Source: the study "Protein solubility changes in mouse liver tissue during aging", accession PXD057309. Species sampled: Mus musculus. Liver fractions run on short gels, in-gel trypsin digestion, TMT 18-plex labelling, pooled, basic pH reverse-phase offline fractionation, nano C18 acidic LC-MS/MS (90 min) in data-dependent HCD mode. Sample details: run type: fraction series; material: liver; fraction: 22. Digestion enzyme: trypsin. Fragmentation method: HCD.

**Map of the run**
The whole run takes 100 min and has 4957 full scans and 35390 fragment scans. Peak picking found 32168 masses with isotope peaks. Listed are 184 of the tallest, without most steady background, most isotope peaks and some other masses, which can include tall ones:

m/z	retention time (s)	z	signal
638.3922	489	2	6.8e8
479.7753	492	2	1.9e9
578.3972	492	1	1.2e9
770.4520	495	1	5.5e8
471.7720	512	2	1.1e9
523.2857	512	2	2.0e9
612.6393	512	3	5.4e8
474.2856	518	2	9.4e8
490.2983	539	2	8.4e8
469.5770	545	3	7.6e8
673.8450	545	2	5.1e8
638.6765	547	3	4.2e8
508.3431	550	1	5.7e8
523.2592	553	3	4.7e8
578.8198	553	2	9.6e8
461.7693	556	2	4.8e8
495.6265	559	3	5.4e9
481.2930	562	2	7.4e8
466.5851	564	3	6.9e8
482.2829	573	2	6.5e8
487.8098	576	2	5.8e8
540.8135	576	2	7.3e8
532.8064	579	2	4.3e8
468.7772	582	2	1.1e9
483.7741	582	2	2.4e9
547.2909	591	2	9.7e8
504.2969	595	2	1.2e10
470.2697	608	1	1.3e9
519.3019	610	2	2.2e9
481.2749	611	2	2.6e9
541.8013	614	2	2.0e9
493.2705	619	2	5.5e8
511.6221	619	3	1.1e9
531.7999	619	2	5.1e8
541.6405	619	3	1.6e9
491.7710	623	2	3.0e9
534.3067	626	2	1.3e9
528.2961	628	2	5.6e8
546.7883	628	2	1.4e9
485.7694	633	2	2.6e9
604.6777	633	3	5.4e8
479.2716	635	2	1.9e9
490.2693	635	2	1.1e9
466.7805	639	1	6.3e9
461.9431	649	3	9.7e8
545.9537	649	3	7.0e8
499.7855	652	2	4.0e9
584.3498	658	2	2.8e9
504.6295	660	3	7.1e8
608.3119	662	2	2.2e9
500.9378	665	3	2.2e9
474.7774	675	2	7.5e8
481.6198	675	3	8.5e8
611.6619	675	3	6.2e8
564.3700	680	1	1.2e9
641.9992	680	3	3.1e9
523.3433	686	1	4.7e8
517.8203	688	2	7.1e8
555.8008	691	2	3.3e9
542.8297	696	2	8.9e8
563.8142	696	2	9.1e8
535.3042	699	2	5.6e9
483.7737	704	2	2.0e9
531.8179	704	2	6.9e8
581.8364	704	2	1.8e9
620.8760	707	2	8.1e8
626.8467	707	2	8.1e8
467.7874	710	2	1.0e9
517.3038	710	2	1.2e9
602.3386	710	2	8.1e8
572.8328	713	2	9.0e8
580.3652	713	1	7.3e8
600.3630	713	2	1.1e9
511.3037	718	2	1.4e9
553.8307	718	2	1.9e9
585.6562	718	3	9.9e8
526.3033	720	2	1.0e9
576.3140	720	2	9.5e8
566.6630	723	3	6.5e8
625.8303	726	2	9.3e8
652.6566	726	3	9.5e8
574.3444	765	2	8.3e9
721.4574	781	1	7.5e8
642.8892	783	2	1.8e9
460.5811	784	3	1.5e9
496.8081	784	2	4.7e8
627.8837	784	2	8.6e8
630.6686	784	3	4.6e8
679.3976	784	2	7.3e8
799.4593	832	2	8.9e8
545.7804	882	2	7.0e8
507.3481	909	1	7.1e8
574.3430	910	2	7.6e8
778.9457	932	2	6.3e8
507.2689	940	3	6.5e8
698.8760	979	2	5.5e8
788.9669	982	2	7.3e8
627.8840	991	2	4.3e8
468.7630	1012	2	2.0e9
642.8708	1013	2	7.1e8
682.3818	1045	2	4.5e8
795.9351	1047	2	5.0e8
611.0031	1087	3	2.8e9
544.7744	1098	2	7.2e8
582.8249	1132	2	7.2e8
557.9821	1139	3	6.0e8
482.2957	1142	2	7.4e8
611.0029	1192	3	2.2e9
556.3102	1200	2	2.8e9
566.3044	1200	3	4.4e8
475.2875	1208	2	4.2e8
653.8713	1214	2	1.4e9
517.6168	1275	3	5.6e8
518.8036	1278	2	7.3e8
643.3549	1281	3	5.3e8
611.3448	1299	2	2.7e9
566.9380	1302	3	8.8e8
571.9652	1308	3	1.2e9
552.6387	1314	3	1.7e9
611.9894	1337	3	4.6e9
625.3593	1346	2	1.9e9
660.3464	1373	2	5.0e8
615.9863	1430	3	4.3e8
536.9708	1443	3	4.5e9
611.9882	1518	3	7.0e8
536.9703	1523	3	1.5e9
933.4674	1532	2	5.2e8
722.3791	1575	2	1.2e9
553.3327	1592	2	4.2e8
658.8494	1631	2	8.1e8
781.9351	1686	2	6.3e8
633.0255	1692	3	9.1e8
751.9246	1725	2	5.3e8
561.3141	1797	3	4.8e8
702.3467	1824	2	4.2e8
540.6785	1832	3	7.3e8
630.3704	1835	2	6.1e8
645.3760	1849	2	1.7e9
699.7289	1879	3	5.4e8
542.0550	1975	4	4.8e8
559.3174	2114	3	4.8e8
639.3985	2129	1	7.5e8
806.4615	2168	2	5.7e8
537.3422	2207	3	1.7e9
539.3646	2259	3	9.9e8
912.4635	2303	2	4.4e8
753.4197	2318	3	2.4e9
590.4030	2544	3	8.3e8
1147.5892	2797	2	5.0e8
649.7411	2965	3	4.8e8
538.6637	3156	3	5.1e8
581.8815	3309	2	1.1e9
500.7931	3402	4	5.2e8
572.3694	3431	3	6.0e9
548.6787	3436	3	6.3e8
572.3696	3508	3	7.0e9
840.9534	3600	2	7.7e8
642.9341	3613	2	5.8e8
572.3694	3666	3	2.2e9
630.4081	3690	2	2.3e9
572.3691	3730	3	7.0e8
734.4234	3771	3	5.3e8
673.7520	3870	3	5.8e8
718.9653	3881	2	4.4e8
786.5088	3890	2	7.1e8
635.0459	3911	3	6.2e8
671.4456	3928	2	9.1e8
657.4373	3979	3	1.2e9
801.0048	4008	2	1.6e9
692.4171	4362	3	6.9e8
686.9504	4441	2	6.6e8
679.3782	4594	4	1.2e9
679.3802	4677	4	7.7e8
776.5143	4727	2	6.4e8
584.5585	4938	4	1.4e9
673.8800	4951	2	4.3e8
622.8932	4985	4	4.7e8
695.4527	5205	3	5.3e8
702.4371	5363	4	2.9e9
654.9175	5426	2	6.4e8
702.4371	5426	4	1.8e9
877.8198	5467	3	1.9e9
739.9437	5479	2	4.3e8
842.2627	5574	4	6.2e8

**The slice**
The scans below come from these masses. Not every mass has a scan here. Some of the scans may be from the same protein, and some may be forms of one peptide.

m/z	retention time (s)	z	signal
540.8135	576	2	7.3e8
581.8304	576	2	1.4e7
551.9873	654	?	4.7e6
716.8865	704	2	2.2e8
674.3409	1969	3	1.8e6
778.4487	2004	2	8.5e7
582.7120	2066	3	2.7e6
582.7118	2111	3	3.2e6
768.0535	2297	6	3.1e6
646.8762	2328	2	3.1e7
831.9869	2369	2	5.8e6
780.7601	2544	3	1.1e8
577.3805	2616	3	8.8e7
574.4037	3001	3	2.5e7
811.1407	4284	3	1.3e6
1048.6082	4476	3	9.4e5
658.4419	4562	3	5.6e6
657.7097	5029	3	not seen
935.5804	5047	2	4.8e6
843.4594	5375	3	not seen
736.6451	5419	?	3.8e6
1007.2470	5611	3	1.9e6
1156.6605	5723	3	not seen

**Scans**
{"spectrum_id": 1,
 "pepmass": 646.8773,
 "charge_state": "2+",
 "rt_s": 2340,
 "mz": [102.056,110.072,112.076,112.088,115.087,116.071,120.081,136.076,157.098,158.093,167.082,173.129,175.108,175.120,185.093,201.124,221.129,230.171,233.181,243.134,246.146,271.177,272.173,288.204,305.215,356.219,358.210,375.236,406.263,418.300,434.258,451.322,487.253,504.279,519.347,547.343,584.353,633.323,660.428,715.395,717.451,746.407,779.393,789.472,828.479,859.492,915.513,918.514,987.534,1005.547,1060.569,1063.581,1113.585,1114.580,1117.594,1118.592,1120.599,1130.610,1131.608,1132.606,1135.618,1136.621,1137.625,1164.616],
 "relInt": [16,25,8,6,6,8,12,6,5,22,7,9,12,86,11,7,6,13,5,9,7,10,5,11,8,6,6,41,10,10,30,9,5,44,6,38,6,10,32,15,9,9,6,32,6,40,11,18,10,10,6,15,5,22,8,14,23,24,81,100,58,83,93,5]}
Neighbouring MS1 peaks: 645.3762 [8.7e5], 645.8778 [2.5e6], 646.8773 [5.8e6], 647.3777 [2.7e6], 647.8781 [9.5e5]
Possible sequences:
* [TMTpro]-EILEESLR | 99%
Protein: Programmed cell death 6-interacting protein (Pdcd6ip, Q9WU78)
Assignments:
ion	m/z
y1	175.12
y2	288.20
y3	375.24
y4	504.28
y5	633.32
y6	746.41
y7	859.49
b1	434.26
b2	547.34
b3	660.43
b4	789.47
b5	918.51
b6	1005.55
y1-NH3	158.09
y2-NH3	271.18
y3-NH3	358.21
y4-NH3	487.25
b6-H2O	987.53
a1	406.26
a2	519.35
ILE internal	356.22
E immonium	102.06
R-NH3 immonium	112.09
cleaved tag	305.22

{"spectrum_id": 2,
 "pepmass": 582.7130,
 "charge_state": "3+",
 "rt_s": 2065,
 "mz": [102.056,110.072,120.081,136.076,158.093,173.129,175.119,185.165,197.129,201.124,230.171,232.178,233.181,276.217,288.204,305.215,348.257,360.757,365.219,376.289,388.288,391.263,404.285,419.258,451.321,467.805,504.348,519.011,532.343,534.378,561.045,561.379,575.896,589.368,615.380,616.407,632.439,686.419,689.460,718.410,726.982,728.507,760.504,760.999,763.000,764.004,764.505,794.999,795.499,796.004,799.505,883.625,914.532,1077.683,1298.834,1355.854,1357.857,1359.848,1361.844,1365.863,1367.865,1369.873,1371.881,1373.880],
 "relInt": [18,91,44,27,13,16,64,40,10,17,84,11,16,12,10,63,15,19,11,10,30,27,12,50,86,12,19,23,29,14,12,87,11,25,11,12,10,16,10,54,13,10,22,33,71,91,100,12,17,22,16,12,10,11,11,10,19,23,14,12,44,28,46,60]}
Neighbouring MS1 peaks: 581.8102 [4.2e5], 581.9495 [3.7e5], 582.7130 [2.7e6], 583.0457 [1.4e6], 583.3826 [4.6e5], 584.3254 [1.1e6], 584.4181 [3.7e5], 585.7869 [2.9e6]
Possible sequences:
* [TMTpro]-NLM[Oxidation]ALK[TMTpro]K[TMTpro] | 90%
Protein: Palmitoyl-protein thioesterase 1 (Ppt1, O88531)
Assignments:
ion	m/z
y1	451.32
y2	883.63
y4++	534.38
b1	419.26
b2	532.34
b3-CH4SO	615.38
b4-CH4SO	686.42
b5-CH4SO	799.51
a1	391.26
a2	504.35
p-CH4SO+++	561.38
cleaved tag	305.22

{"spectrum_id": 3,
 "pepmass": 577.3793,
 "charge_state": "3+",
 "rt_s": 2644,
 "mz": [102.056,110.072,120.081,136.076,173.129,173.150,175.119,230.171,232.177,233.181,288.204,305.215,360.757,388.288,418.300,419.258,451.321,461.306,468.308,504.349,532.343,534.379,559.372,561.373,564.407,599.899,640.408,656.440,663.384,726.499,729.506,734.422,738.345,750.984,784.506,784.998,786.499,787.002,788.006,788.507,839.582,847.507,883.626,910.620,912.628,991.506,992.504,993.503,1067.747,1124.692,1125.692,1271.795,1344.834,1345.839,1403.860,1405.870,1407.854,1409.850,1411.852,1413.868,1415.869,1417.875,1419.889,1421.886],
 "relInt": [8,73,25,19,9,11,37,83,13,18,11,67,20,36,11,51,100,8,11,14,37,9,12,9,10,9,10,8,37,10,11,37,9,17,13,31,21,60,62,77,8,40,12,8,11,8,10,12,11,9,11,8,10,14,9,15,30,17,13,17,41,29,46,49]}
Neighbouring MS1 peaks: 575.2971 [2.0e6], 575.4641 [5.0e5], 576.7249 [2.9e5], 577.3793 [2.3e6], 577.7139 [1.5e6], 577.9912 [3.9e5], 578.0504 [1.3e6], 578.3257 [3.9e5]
Compared with scan 2, the neutral mass is about 16.00 Da lighter. Shared peaks include scan 2's b1, b2, y1, y2 and y4++.
Possible sequences:
* [TMTpro]-NLMALK[TMTpro]K[TMTpro] | 99%
Protein: Palmitoyl-protein thioesterase 1 (Ppt1, O88531)
Assignments:
ion	m/z
y1	451.32
y2	883.63
y4	1067.75
y4++	534.38
y5++	599.90
y6++	656.44
b1	419.26
b2	532.34
b3	663.38
b4	734.42
b5	847.51
b6++	640.41
a2	504.35
cleaved tag	305.22

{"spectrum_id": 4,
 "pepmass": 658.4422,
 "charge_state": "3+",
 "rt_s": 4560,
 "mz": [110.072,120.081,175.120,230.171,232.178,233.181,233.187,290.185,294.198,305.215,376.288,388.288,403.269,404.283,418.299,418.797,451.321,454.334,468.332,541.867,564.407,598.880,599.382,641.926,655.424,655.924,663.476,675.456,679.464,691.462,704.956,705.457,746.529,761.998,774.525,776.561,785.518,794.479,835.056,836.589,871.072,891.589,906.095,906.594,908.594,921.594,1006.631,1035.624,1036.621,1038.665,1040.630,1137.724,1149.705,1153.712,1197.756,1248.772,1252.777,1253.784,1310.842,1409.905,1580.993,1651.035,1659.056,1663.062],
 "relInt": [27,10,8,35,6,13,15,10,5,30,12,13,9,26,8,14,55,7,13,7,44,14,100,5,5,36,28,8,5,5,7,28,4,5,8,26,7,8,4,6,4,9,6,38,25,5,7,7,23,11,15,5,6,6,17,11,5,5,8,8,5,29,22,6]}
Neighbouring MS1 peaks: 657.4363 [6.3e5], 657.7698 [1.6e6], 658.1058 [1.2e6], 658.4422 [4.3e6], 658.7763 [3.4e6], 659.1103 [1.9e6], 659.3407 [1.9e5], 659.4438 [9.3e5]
Possible sequences:
* [TMTpro]-VK[TMTpro]VFDIVLK[TMTpro] | 99%
Protein: Pyrin and HIN domain-containing protein 1 (Pyhin1, Q8BV49) (or a close relative)
Assignments:
ion	m/z
y1	451.32
y2	564.41
y3	663.48
y4	776.56
y5	891.59
y6	1038.67
y7	1137.72
y8++	785.52
b1	404.28
b2	836.59
b2++	418.80
b3++	468.33
b4++	541.87
b5	1197.76
b5++	599.38
b6	1310.84
b6++	655.92
b7	1409.91
b7++	705.46
b8++	762.00
a1	376.29
K[TMTpro]VFD internal	794.48
F immonium	120.08
cleaved tag	305.22

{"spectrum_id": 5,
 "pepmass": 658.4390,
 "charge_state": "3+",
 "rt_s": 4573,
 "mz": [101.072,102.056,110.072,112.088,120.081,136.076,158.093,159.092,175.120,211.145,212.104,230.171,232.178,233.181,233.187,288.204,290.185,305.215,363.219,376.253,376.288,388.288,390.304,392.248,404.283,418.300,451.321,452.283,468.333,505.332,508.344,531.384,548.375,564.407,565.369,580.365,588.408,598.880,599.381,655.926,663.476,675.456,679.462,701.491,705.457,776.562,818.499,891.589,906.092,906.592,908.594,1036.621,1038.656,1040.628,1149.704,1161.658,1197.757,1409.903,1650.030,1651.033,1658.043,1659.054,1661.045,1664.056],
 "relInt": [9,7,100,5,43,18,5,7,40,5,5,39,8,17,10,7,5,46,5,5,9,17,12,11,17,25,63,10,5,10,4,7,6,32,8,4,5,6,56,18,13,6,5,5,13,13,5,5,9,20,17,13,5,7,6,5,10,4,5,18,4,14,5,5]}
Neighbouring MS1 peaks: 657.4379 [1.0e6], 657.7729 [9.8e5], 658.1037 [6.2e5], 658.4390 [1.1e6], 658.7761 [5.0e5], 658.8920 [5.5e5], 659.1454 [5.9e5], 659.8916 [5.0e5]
Same precursor as scan 4 and at about the same time. Recurring here: that scan's b7, b7++, y1, y2, y3, y4, y5 and y6.
Possible sequences:
* [TMTpro]-VK[TMTpro]VFDIVLK[TMTpro] | 99%
Protein: Pyrin and HIN domain-containing protein 1 (Pyhin1, Q8BV49) (or a close relative)
Assignments:
ion	m/z
y1	451.32
y2	564.41
y3	663.48
y4	776.56
y5	891.59
y6	1038.66
b1	404.28
b3++	468.33
b5	1197.76
b5++	599.38
b6++	655.93
b7	1409.90
b7++	705.46
a1	376.29
F immonium	120.08
cleaved tag	305.22

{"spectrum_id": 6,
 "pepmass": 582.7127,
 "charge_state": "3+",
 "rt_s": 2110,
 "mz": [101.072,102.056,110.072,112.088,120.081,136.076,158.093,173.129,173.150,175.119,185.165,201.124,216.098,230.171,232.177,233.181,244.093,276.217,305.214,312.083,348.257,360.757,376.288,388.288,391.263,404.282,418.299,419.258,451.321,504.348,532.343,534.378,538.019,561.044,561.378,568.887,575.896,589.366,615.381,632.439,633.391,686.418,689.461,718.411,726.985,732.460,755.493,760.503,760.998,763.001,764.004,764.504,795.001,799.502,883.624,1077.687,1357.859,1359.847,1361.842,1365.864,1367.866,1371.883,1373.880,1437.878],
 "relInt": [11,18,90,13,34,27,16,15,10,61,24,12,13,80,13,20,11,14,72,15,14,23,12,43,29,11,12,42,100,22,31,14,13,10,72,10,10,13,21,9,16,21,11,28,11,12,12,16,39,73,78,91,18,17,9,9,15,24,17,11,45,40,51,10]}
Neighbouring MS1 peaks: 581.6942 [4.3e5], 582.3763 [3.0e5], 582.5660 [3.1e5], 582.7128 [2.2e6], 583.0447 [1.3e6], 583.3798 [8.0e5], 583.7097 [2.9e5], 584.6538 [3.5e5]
Same precursor as scan 2. Shared peaks include scan 2's b1, b2, y1, y2 and y4++.
Possible sequences:
* [TMTpro]-NLM[Oxidation]ALK[TMTpro]K[TMTpro] | 90%
Protein: Palmitoyl-protein thioesterase 1 (Ppt1, O88531)
Assignments:
ion	m/z
y1	451.32
y2	883.62
y4++	534.38
b1	419.26
b2	532.34
b3-CH4SO	615.38
b4-CH4SO	686.42
b5-CH4SO	799.50
a1	391.26
a2	504.35
p-CH4SO+++	561.38
cleaved tag	305.21

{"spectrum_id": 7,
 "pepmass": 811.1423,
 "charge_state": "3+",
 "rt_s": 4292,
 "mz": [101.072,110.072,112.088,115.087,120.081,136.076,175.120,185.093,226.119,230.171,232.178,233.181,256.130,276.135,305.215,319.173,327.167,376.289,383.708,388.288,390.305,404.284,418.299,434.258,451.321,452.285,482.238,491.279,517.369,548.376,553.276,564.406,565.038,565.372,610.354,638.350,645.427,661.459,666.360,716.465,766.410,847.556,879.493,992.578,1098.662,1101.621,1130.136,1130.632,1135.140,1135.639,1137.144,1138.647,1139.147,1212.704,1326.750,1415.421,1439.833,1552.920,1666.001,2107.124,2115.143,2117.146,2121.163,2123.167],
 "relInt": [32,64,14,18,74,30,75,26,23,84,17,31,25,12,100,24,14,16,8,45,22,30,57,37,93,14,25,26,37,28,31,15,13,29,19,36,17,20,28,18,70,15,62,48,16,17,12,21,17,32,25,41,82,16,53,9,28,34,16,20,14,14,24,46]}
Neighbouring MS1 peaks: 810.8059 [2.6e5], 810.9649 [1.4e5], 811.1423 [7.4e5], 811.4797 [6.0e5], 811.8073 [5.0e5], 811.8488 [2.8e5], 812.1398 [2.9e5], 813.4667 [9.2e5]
Possible sequences:
* [TMTpro]-EGFQLLLNNK[TMTpro]LAYGSR | 99%
Protein: Regulator of microtubule dynamics protein 3 (Rmdn3, Q3UJU9)
Assignments:
ion	m/z
y1	175.12
y3	319.17
y4	482.24
y5	553.28
y6	666.36
y7	1098.66
y8	1212.70
y9	1326.75
y10	1439.83
y11	1552.92
y12	1666.00
b1	434.26
b2	491.28
b3	638.35
b4	766.41
b5	879.49
b6	992.58
a3	610.35
Q immonium	101.07
R-NH3 immonium	112.09
F immonium	120.08
Y immonium	136.08
cleaved tag	305.22

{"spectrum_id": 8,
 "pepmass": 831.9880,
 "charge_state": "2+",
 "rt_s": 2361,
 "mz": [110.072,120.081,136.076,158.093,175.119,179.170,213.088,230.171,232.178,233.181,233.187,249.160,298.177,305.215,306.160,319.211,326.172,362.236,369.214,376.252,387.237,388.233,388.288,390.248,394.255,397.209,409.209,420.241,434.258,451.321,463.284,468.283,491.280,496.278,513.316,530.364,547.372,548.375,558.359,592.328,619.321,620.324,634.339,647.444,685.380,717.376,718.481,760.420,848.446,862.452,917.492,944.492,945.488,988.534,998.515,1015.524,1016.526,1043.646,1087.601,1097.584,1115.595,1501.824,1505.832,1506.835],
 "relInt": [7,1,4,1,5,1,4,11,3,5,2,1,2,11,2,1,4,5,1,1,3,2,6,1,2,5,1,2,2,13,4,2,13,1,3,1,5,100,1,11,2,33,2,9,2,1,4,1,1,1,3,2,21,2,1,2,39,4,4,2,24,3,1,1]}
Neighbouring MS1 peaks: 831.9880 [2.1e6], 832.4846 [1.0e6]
Possible sequences:
* [TMTpro]-GEEPDIAVPK[TMTpro] | 99%
Protein: Coiled-coil domain-containing protein 137 (Ccdc137, Q8R0K4)
Assignments:
ion	m/z
y1	451.32
y2	548.38
y3	647.44
y4	718.48
y7	1043.65
b1	362.24
b2	491.28
b3	620.32
b4	717.38
b6	945.49
b7	1016.53
b8	1115.60
y2-H2O	530.36
y7-H2O++	513.32
b7-H2O	998.52
b8-H2O	1097.58
a2	463.28
a3	592.33
a6	917.49
a7	988.53
a8	1087.60
PD internal	213.09
PDI internal	326.17
PDIA internal	397.21
PDIAV internal	496.28
cleaved tag	305.22

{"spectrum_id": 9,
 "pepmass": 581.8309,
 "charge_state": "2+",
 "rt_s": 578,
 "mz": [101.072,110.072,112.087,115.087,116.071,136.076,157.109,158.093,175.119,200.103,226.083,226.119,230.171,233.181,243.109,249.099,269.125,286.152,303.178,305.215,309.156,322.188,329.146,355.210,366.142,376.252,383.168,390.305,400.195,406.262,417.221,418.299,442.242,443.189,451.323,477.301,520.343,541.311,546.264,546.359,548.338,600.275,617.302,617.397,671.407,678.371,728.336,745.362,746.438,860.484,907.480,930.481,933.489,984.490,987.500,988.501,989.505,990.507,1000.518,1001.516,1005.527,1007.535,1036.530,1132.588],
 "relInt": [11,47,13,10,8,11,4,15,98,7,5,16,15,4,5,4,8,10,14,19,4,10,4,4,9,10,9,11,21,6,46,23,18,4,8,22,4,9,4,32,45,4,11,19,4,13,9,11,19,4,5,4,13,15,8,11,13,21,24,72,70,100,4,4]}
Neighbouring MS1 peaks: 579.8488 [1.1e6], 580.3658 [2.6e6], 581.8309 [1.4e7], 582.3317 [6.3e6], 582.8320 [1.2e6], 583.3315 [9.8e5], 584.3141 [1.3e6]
Possible sequences:
* [TMTpro]-LQAENQR | 99%
Protein: Conserved oligomeric Golgi complex subunit 6 (Cog6, Q8R3I3)
Assignments:
ion	m/z
y1	175.12
y2	303.18
y3	417.22
y4	546.26
y5	617.30
y5++	309.16
y6	745.36
b1	418.30
b2	546.36
b3	617.40
b4	746.44
b5	860.48
y1-H2O	157.11
y1-NH3	158.09
y2-NH3	286.15
y3-NH3	400.20
y5-NH3	600.28
y6-NH3	728.34
a1	390.31
QAE internal	329.15
QAEN internal	443.19
Q immonium	101.07
R-NH3 immonium	112.09
cleaved tag	305.22

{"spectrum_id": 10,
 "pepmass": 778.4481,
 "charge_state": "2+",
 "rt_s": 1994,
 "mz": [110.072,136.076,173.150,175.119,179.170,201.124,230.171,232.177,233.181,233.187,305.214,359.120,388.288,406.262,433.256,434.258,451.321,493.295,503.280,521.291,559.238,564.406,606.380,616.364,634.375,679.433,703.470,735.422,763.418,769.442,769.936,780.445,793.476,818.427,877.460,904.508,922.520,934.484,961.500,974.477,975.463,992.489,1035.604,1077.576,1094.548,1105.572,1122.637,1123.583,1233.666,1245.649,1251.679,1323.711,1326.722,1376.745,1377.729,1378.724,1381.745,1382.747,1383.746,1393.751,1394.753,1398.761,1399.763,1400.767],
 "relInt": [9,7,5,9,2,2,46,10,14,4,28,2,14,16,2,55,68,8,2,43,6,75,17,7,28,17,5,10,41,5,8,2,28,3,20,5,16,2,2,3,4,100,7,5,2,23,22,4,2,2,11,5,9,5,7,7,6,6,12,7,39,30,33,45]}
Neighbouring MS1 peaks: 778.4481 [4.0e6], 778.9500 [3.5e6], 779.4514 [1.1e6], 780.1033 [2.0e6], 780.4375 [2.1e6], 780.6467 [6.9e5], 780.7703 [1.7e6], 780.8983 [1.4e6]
Possible sequences:
* [TMTpro]-ESLENDLK[TMTpro] | 99%
Protein: Programmed cell death 6-interacting protein (Pdcd6ip, Q9WU78)
Assignments:
ion	m/z
y1	451.32
y2	564.41
y3	679.43
y4	793.48
y5	922.52
y6	1035.60
y7	1122.64
b1	434.26
b2	521.29
b3	634.38
b4	763.42
b5	877.46
b6	992.49
b7	1105.57
y5-H2O	904.51
b2-H2O	503.28
b3-H2O	616.36
b6-H2O	974.48
b6-NH3	975.46
a1	406.26
a2	493.30
a3	606.38
a4	735.42
a7	1077.58
p-H2O++	769.44
p-NH3++	769.94
SL internal	201.12
END internal	359.12
cleaved tag	305.21

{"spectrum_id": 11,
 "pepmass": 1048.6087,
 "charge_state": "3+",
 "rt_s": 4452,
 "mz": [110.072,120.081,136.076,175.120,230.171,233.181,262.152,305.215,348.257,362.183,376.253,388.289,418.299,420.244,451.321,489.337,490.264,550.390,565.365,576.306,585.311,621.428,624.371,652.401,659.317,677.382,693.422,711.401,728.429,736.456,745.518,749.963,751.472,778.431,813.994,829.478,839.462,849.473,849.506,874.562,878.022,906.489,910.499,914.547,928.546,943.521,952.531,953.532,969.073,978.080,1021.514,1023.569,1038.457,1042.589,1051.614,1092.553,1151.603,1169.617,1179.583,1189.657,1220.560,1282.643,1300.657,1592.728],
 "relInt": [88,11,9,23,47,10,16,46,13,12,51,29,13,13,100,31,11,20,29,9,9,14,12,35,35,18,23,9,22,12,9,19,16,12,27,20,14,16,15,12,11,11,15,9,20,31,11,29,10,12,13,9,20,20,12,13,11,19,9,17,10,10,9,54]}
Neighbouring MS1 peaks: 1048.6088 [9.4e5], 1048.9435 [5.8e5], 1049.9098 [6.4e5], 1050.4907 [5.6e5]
Possible sequences:
* [TMTpro]-ALYVSDK[TMTpro]LQAGTVFVNTYNK[TMTpro] | 99%
Protein: Cytosolic 10-formyltetrahydrofolate dehydrogenase (Aldh1l1, Q8R0Y6)
Assignments:
ion	m/z
y1	451.32
y2	565.37
y3	728.43
y4	829.48
y5	943.52
y6	1042.59
y7	1189.66
b1	376.25
b2	489.34
b3	652.40
b4	751.47
b6	953.53
b7++	693.42
b8++	749.96
b9++	813.99
b10++	849.51
b11++	878.02
b12++	928.55
b13++	978.08
b14++	1051.61
y3-NH3	711.40
b13-H2O++	969.07
a1	348.26
F immonium	120.08
Y immonium	136.08
cleaved tag	305.22

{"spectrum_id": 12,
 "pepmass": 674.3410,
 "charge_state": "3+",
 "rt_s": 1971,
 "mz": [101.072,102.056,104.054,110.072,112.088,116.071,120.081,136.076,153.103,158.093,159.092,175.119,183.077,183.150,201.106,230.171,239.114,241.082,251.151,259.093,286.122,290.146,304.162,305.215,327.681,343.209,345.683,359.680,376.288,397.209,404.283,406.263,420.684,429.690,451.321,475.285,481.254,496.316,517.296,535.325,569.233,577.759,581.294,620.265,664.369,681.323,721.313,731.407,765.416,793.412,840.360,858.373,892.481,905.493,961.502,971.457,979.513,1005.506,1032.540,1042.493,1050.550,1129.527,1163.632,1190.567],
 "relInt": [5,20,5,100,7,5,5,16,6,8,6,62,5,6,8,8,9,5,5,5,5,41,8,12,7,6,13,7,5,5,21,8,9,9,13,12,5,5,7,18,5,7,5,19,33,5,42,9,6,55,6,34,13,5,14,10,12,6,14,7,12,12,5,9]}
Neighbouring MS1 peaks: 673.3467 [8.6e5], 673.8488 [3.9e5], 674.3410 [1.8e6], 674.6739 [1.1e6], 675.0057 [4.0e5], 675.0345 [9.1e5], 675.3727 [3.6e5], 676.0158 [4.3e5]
Possible sequences:
* [TMTpro]-VMEEVSAIHTSQDDR | 99%
Protein: Adenomatous polyposis coli protein (Apc, Q61315)
Assignments:
ion	m/z
y1	175.12
y2	290.15
y5	620.27
y6	721.31
y7	858.37
y7++	429.69
y8	971.46
y9	1042.49
y10	1129.53
b1	404.28
b2	535.33
b3	664.37
b4	793.41
b5	892.48
b6	979.51
b7	1050.55
b8	1163.63
y1-NH3	158.09
y7-H2O	840.36
y7-H2O++	420.68
b6-H2O	961.50
b7-H2O	1032.54
a1	376.29
a4	765.42
HT internal	239.11
EE-H2O internal	241.08
IH internal	251.15
EE internal	259.09
Q immonium	101.07
E immonium	102.06
M immonium	104.05
H immonium	110.07
R-NH3 immonium	112.09
cleaved tag	305.22

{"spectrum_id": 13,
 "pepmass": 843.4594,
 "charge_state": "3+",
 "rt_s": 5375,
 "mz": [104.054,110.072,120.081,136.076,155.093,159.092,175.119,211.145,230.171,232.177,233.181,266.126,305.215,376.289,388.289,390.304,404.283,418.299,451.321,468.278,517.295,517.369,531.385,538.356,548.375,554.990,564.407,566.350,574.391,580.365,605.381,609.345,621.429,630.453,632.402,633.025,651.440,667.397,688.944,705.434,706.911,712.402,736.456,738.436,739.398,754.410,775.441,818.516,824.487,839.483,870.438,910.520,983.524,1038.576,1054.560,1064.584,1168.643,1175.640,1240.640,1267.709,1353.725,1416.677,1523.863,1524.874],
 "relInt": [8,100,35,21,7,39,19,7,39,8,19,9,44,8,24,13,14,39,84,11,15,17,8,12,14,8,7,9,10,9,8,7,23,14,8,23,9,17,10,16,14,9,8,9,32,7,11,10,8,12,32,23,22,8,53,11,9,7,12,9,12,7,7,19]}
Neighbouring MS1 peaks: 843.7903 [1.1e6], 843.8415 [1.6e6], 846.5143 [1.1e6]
Possible sequences:
* [TMTpro]-YVGDMLAWLHQATASEK[TMTpro] | 99%
Protein: Conserved oligomeric Golgi complex subunit 6 (Cog6, Q8R3I3)
Assignments:
ion	m/z
y1	451.32
y2	580.37
y3	667.40
y4	738.44
y5	839.48
y6	910.52
y7	1038.58
y8	1175.64
b1	468.28
b4	739.40
b5	870.44
b6	983.52
b7	1054.56
b8	1240.64
b9	1353.73
HQ internal	266.13
M immonium	104.05
H immonium	110.07
Y immonium	136.08
W immonium	159.09
cleaved tag	305.22

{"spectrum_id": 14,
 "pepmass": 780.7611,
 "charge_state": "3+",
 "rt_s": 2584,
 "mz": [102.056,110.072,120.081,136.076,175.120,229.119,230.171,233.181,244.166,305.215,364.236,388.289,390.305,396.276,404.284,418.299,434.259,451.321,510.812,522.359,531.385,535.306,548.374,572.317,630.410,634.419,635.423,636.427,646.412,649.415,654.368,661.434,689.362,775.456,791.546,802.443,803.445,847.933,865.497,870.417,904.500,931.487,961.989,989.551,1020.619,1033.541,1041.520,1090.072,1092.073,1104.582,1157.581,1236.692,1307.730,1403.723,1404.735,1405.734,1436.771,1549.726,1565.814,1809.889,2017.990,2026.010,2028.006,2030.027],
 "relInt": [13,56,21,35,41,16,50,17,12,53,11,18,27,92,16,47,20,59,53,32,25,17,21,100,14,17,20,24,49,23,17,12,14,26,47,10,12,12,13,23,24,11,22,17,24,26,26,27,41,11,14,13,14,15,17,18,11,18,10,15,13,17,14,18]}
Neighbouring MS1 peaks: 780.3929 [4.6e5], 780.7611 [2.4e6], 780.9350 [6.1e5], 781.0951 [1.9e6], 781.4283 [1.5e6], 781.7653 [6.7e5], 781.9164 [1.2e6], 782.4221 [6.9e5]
Possible sequences:
* [TMTpro]-LLDEEEATDNDLRAK[TMTpro] | 99%
Protein: Programmed cell death 6-interacting protein (Pdcd6ip, Q9WU78)
Assignments:
ion	m/z
y1	451.32
y2	522.36
y4	791.55
y4++	396.28
y6	1020.62
y6++	510.81
y8	1236.69
y9	1307.73
y9++	654.37
y10	1436.77
y11	1565.81
y12++	847.93
y13	1809.89
y14++	961.99
b1	418.30
b2	531.39
b3	646.41
b4	775.46
b5	904.50
b6	1033.54
b7	1104.58
b11	1549.73
y3-NH3	661.43
a1	390.31
LD internal	229.12
E immonium	102.06
cleaved tag	305.22

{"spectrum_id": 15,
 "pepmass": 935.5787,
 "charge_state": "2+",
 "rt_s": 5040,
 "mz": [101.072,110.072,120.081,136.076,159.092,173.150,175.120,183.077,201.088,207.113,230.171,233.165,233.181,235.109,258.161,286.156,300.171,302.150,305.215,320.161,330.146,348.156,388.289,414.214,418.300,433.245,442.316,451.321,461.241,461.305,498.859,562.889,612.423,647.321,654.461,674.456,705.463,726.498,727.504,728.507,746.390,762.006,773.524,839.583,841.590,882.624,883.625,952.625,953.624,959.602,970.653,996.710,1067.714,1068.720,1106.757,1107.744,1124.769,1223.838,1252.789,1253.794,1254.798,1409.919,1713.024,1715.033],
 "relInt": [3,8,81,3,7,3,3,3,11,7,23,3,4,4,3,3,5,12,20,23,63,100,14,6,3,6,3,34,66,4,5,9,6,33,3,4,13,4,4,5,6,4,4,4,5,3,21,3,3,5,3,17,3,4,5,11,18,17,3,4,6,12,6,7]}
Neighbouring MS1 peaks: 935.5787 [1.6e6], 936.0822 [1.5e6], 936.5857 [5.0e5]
Possible sequences:
* [Acetyl]-ASFIWVQLK[TMTpro]K[TMTpro] | 99%
Protein: Programmed cell death 6-interacting protein (Pdcd6ip, Q9WU78)
Assignments:
ion	m/z
y1	451.32
y2	883.63
y3	996.71
y4	1124.77
y5	1223.84
y5++	612.42
y6	1409.92
y6++	705.46
y7++	762.01
b2	201.09
b3	348.16
b4	461.24
b5	647.32
b6	746.39
y4-H2O	1106.76
y4-NH3	1107.74
b2-H2O	183.08
b3-H2O	330.15
a3	320.16
a4	433.25
SF-CO internal	207.11
SF internal	235.11
WV-CO internal	258.16
WV internal	286.16
IW internal	300.17
WVQ internal	414.21
QLK[TMTpro] internal	674.46
VQLK[TMTpro] internal	773.52
Q immonium	101.07
F immonium	120.08
W immonium	159.09
cleaved tag	305.22

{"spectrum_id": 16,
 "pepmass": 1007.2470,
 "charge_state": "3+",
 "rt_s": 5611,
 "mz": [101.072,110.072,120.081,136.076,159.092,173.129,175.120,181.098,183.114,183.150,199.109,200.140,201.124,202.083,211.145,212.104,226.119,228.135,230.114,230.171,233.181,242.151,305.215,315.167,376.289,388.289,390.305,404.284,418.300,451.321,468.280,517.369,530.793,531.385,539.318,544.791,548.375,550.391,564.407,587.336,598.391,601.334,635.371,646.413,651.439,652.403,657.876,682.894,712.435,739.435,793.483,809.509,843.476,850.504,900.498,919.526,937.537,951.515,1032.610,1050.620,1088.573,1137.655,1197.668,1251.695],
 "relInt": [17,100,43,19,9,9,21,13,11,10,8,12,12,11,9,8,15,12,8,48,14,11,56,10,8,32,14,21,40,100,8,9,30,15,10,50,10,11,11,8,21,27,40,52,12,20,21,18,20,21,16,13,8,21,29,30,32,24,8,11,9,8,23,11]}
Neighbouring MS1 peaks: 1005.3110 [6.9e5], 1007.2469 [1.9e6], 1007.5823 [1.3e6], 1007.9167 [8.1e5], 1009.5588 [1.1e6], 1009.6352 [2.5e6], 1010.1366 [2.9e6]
Possible sequences:
* [TMTpro]-YLSAPDHLLMPQLNSLLSATVK[TMTpro] | 90%
Protein: Conserved oligomeric Golgi complex subunit 6 (Cog6, Q8R3I3)
Assignments:
ion	m/z
y1	451.32
y2	550.39
y3	651.44
y5	809.51
b1	468.28
b4	739.44
b6	951.52
b7	1088.57
b7++	544.79
b8++	601.33
b9++	657.88
LNS internal	315.17
Q immonium	101.07
H immonium	110.07
Y immonium	136.08
cleaved tag	305.22

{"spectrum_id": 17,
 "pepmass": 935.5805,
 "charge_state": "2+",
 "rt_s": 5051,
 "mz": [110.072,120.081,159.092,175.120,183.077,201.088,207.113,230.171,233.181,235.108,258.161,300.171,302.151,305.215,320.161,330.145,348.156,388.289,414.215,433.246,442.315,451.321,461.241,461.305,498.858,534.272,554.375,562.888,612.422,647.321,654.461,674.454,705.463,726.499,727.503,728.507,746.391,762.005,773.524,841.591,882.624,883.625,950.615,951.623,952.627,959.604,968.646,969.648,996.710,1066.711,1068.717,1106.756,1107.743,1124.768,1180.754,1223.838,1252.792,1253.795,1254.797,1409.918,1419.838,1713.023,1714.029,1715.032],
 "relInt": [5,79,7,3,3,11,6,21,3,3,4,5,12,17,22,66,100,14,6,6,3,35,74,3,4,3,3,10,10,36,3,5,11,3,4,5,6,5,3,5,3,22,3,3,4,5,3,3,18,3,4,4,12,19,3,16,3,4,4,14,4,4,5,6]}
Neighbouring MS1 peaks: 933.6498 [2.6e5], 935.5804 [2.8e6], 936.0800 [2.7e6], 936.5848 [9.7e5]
Same precursor as scan 15 and at about the same time. Recurring here: scan 15's y2, y3, y4, y5, y5++, y6, y6++ and y7++.
Possible sequences:
* [Acetyl]-ASFIWVQLK[TMTpro]K[TMTpro] | 99%
Protein: Programmed cell death 6-interacting protein (Pdcd6ip, Q9WU78)
Assignments:
ion	m/z
y1	451.32
y2	883.63
y3	996.71
y4	1124.77
y5	1223.84
y5++	612.42
y6	1409.92
y6++	705.46
y7++	762.01
b2	201.09
b3	348.16
b4	461.24
b5	647.32
b6	746.39
b9	1419.84
y4-H2O	1106.76
y4-NH3	1107.74
b2-H2O	183.08
b3-H2O	330.15
a3	320.16
a4	433.25
SF-CO internal	207.11
SF internal	235.11
IW internal	300.17
WVQ internal	414.22
SFIW internal	534.27
QLK[TMTpro] internal	674.45
VQLK[TMTpro] internal	773.52
F immonium	120.08
W immonium	159.09
cleaved tag	305.22

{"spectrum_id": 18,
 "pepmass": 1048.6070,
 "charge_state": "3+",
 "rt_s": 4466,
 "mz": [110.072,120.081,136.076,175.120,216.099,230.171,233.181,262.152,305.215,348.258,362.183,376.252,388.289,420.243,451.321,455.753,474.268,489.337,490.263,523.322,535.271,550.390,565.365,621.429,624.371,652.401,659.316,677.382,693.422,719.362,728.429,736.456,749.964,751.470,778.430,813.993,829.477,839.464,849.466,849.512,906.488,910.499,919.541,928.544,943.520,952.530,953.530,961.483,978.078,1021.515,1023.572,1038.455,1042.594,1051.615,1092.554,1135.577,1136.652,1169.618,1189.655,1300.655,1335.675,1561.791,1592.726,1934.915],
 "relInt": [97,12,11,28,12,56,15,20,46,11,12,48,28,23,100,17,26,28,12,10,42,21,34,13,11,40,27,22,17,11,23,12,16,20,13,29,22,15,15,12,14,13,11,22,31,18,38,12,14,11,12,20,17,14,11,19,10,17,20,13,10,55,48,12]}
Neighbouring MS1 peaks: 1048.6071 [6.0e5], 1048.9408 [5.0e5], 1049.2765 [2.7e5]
Same precursor as scan 11 and at about the same time. The peaks in common include that scan's b14++, y1, y2, y3, y4, y5, y6 and y7.
Possible sequences:
* [TMTpro]-ALYVSDK[TMTpro]LQAGTVFVNTYNK[TMTpro] | 99%
Protein: Cytosolic 10-formyltetrahydrofolate dehydrogenase (Aldh1l1, Q8R0Y6)
Assignments:
ion	m/z
y1	451.32
y2	565.37
y3	728.43
y4	829.48
y5	943.52
y6	1042.59
y7	1189.66
b1	376.25
b2	489.34
b3	652.40
b4	751.47
b6	953.53
b7++	693.42
b8++	749.96
b9++	813.99
b10++	849.51
b12++	928.54
b13++	978.08
b14++	1051.62
b12-H2O++	919.54
a1	348.26
F immonium	120.08
Y immonium	136.08
cleaved tag	305.22

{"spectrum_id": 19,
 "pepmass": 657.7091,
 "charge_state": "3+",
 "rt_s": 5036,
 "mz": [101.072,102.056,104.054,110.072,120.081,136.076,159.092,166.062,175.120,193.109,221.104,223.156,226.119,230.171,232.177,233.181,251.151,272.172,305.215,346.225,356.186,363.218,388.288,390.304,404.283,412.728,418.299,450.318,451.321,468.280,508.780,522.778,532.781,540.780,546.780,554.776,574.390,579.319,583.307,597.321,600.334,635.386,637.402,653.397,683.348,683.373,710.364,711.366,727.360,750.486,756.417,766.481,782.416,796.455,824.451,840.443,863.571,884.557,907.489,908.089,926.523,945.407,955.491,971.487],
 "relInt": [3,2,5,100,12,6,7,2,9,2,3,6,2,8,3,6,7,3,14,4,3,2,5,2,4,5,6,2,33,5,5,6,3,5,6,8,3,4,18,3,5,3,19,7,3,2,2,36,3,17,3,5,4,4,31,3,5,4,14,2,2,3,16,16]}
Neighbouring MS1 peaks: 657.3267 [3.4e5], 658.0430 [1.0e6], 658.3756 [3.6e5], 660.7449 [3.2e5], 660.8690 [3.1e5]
Possible sequences:
* [TMTpro]-YDQLM[Oxidation]HLLWK[TMTpro] | 99%
Protein: NADH-ubiquinone oxidoreductase chain 1 (Mtnd1, P03888)
Assignments:
ion	m/z
y1	451.32
y2	637.40
y3	750.49
y4	863.57
b1	468.28
b2	583.31
b3	711.37
b4	824.45
b5	971.49
b6++	554.78
b5-CH4SO	907.49
a3	683.37
a4	796.46
HL-CO internal	223.16
HL internal	251.15
Q immonium	101.07
M immonium	104.05
H immonium	110.07
Y immonium	136.08
W immonium	159.09
cleaved tag	305.22

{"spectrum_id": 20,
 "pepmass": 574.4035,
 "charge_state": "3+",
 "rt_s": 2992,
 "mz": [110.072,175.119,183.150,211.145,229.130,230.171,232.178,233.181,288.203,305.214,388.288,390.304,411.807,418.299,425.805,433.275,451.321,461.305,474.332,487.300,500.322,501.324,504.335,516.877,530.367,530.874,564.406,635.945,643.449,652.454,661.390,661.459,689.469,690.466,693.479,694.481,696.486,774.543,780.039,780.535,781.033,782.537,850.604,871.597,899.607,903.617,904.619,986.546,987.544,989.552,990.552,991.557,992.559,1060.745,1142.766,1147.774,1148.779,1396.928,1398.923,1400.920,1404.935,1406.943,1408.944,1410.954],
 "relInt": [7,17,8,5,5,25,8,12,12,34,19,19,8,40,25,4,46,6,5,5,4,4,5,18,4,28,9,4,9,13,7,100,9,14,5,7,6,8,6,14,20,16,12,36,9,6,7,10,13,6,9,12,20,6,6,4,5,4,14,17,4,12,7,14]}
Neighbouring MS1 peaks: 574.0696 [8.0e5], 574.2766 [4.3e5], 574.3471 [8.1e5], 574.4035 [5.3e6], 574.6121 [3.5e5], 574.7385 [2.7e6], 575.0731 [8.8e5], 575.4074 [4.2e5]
Possible sequences:
* [TMTpro]-LK[TMTpro]PIPLK[TMTpro] | 90%
* [TMTpro]-IK[TMTpro]PLPIK[TMTpro] | 10%
Mass alone cannot separate the I and L versions.
Protein: Serine/threonine-protein phosphatase 1 regulatory subunit 10 (Ppp1r10, Q80W00) (or a close relative)
Assignments (best match):
ion	m/z
y1	451.32
y2	564.41
y3	661.46
y4	774.54
y5	871.60
y6++	652.45
b1	418.30
b2	850.60
b2++	425.81
b3++	474.33
b4	1060.75
b4++	530.87
b6++	635.95
y3-H2O	643.45
a1	390.30
PI-CO internal	183.15
PI internal	211.15
K[TMTpro]P internal	530.37
cleaved tag	305.21

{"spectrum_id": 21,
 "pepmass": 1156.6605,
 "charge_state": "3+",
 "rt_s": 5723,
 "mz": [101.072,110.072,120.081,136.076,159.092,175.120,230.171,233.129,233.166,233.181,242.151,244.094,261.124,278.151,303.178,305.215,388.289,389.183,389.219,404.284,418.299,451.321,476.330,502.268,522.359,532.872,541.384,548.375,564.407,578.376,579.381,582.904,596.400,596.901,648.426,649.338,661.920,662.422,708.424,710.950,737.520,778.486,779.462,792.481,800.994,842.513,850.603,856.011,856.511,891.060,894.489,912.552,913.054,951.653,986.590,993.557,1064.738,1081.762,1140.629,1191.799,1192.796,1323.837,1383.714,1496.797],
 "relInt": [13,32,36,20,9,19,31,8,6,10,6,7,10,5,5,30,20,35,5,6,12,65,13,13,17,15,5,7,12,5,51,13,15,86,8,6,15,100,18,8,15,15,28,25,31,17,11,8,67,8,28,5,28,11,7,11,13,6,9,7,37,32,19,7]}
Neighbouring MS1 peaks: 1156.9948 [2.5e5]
Possible sequences:
* [TMTpro]-K[TMTpro]LTLQMPYQLFIGGEFVDAEGAK[TMTpro] | 99%
Protein: Cytosolic 10-formyltetrahydrofolate dehydrogenase (Aldh1l1, Q8R0Y6)
Assignments:
ion	m/z
y1	451.32
y2	522.36
y3	579.38
y4	708.42
y5	779.46
y6	894.49
y7	993.56
y8	1140.63
y11	1383.71
y12	1496.80
b1	737.52
b2	850.60
b3	951.65
b3++	476.33
b4	1064.74
b4++	532.87
b5	1192.80
b5++	596.90
b6	1323.84
b6++	662.42
b7++	710.95
b8++	792.48
b9++	856.51
b10++	913.05
b11++	986.59
PY-CO internal	233.13
LQ internal	242.15
GGE internal	244.09
PY internal	261.12
PYQ internal	389.18
QLF internal	389.22
PYQL internal	502.27
PYQLF internal	649.34
Q immonium	101.07
F immonium	120.08
Y immonium	136.08
cleaved tag	305.22

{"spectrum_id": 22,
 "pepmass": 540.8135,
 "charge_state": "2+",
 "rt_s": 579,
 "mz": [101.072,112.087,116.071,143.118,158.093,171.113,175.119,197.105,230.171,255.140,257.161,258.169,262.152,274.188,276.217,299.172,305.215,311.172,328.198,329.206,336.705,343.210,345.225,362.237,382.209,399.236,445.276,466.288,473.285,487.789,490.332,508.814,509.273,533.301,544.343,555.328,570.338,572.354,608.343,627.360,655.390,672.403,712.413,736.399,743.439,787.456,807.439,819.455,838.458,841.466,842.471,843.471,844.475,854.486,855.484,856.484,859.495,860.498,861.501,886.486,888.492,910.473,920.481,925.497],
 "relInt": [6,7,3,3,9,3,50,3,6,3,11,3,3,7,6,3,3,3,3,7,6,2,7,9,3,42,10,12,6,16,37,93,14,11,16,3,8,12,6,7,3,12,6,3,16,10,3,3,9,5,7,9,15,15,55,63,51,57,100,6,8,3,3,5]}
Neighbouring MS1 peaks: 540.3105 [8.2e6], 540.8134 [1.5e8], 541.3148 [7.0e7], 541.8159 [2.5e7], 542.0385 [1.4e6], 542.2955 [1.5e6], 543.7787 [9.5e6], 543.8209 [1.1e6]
Possible sequences:
* [TMTpro]-GM[Oxidation]VQAVR | 99%
Protein: Cytosolic 10-formyltetrahydrofolate dehydrogenase (Aldh1l1, Q8R0Y6)
Assignments:
ion	m/z
y1	175.12
y2	274.19
y3	345.23
y4	473.29
y5	572.35
b1	362.24
b2	509.27
b3	608.34
b4	736.40
b5	807.44
y1-NH3	158.09
y2-NH3	257.16
y3-NH3	328.20
y5-NH3	555.33
y6-CH4SO	655.39
b2-CH4SO	445.28
b3-CH4SO	544.34
b4-CH4SO	672.40
b5-CH4SO	743.44
b6-H2O	888.49
p-CH4SO++	508.81
Q immonium	101.07
R-NH3 immonium	112.09
cleaved tag	305.22

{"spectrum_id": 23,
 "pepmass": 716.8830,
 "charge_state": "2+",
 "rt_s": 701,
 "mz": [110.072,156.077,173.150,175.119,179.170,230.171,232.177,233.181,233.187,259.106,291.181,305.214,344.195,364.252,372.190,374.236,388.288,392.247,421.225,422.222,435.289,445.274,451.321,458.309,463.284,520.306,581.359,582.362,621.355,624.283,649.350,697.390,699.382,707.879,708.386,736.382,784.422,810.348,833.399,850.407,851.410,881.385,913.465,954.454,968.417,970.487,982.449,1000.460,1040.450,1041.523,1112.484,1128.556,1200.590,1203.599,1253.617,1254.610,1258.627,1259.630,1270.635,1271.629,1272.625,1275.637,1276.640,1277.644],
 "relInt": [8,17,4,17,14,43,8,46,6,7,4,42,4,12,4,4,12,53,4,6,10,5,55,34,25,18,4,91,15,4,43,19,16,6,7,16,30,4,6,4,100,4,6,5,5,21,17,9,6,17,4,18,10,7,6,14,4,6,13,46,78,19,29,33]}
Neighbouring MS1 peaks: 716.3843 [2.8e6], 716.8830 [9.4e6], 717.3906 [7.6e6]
Possible sequences:
* [TMTpro]-SAGESDMK[TMTpro] | 90%
Protein: Very long chain fatty acid elongase 5 (Elovl5, Q8BHI7)
Assignments:
ion	m/z
y1	451.32
y2	582.36
y3	697.39
y4	784.42
y5	913.47
y6	970.49
y7	1041.52
b1	392.25
b2	463.28
b3	520.31
b4	649.35
b5	736.38
b6	851.41
b7	982.45
b2-H2O	445.27
b6-H2O	833.40
a1	364.25
a2	435.29
a4	621.36
a5	708.39
a7	954.45
p-H2O++	707.88
cleaved tag	305.21

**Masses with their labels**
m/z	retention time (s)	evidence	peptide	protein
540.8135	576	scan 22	[TMTpro]-GM[Oxidation]VQAVR	Aldh1l1
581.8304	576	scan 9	[TMTpro]-LQAENQR	Cog6
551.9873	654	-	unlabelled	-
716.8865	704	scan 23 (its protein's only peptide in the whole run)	[TMTpro]-SAGESDMK[TMTpro]	Elovl5 (rests on one peptide)
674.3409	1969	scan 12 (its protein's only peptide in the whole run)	[TMTpro]-VMEEVSAIHTSQDDR	Apc (rests on one peptide)
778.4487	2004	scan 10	[TMTpro]-ESLENDLK[TMTpro]	Pdcd6ip
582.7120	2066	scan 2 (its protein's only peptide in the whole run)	[TMTpro]-NLM[Oxidation]ALK[TMTpro]K[TMTpro]	Ppt1 (rests on one peptide)
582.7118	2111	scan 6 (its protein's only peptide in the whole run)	[TMTpro]-NLM[Oxidation]ALK[TMTpro]K[TMTpro]	Ppt1 (rests on one peptide)
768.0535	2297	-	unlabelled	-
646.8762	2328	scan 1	[TMTpro]-EILEESLR	Pdcd6ip
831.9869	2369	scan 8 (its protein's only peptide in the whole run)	[TMTpro]-GEEPDIAVPK[TMTpro]	Ccdc137 (rests on one peptide)
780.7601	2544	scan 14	[TMTpro]-LLDEEEATDNDLRAK[TMTpro]	Pdcd6ip
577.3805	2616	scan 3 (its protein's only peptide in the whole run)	[TMTpro]-NLMALK[TMTpro]K[TMTpro]	Ppt1 (rests on one peptide)
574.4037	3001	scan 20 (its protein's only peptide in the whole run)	[TMTpro]-LK[TMTpro]PIPLK[TMTpro]	Ppp1r10 (or a close relative) (rests on one peptide)
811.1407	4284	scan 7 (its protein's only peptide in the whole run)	[TMTpro]-EGFQLLLNNK[TMTpro]LAYGSR	Rmdn3 (rests on one peptide)
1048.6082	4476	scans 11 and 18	[TMTpro]-ALYVSDK[TMTpro]LQAGTVFVNTYNK[TMTpro]	Aldh1l1
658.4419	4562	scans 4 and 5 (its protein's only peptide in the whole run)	[TMTpro]-VK[TMTpro]VFDIVLK[TMTpro]	Pyhin1 (or a close relative) (rests on one peptide)
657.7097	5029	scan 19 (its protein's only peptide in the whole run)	[TMTpro]-YDQLM[Oxidation]HLLWK[TMTpro]	Mtnd1 (rests on one peptide)
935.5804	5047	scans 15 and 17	[Acetyl]-ASFIWVQLK[TMTpro]K[TMTpro]	Pdcd6ip
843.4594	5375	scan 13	[TMTpro]-YVGDMLAWLHQATASEK[TMTpro]	Cog6
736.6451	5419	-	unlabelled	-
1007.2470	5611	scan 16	[TMTpro]-YLSAPDHLLMPQLNSLLSATVK[TMTpro]	Cog6
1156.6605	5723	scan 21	[TMTpro]-K[TMTpro]LTLQMPYQLFIGGEFVDAEGAK[TMTpro]	Aldh1l1

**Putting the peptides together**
- Scans 1, 10, 14, 15 and 17: 4 peptides of Programmed cell death 6-interacting protein (Pdcd6ip, Q9WU78). These scans cover residues 2-11, 449-471 and 567-574 of its 869 residues.
- Scans 9, 13 and 16: 3 peptides of Conserved oligomeric Golgi complex subunit 6 (Cog6, Q8R3I3). These scans cover residues 139-145, 307-323 and 588-609 of its 657 residues.
- Scans 11, 18, 21 and 22: 3 peptides of Cytosolic 10-formyltetrahydrofolate dehydrogenase (Aldh1l1, Q8R0Y6). These scans cover residues 175-181, 415-437 and 846-865 of its 902 residues.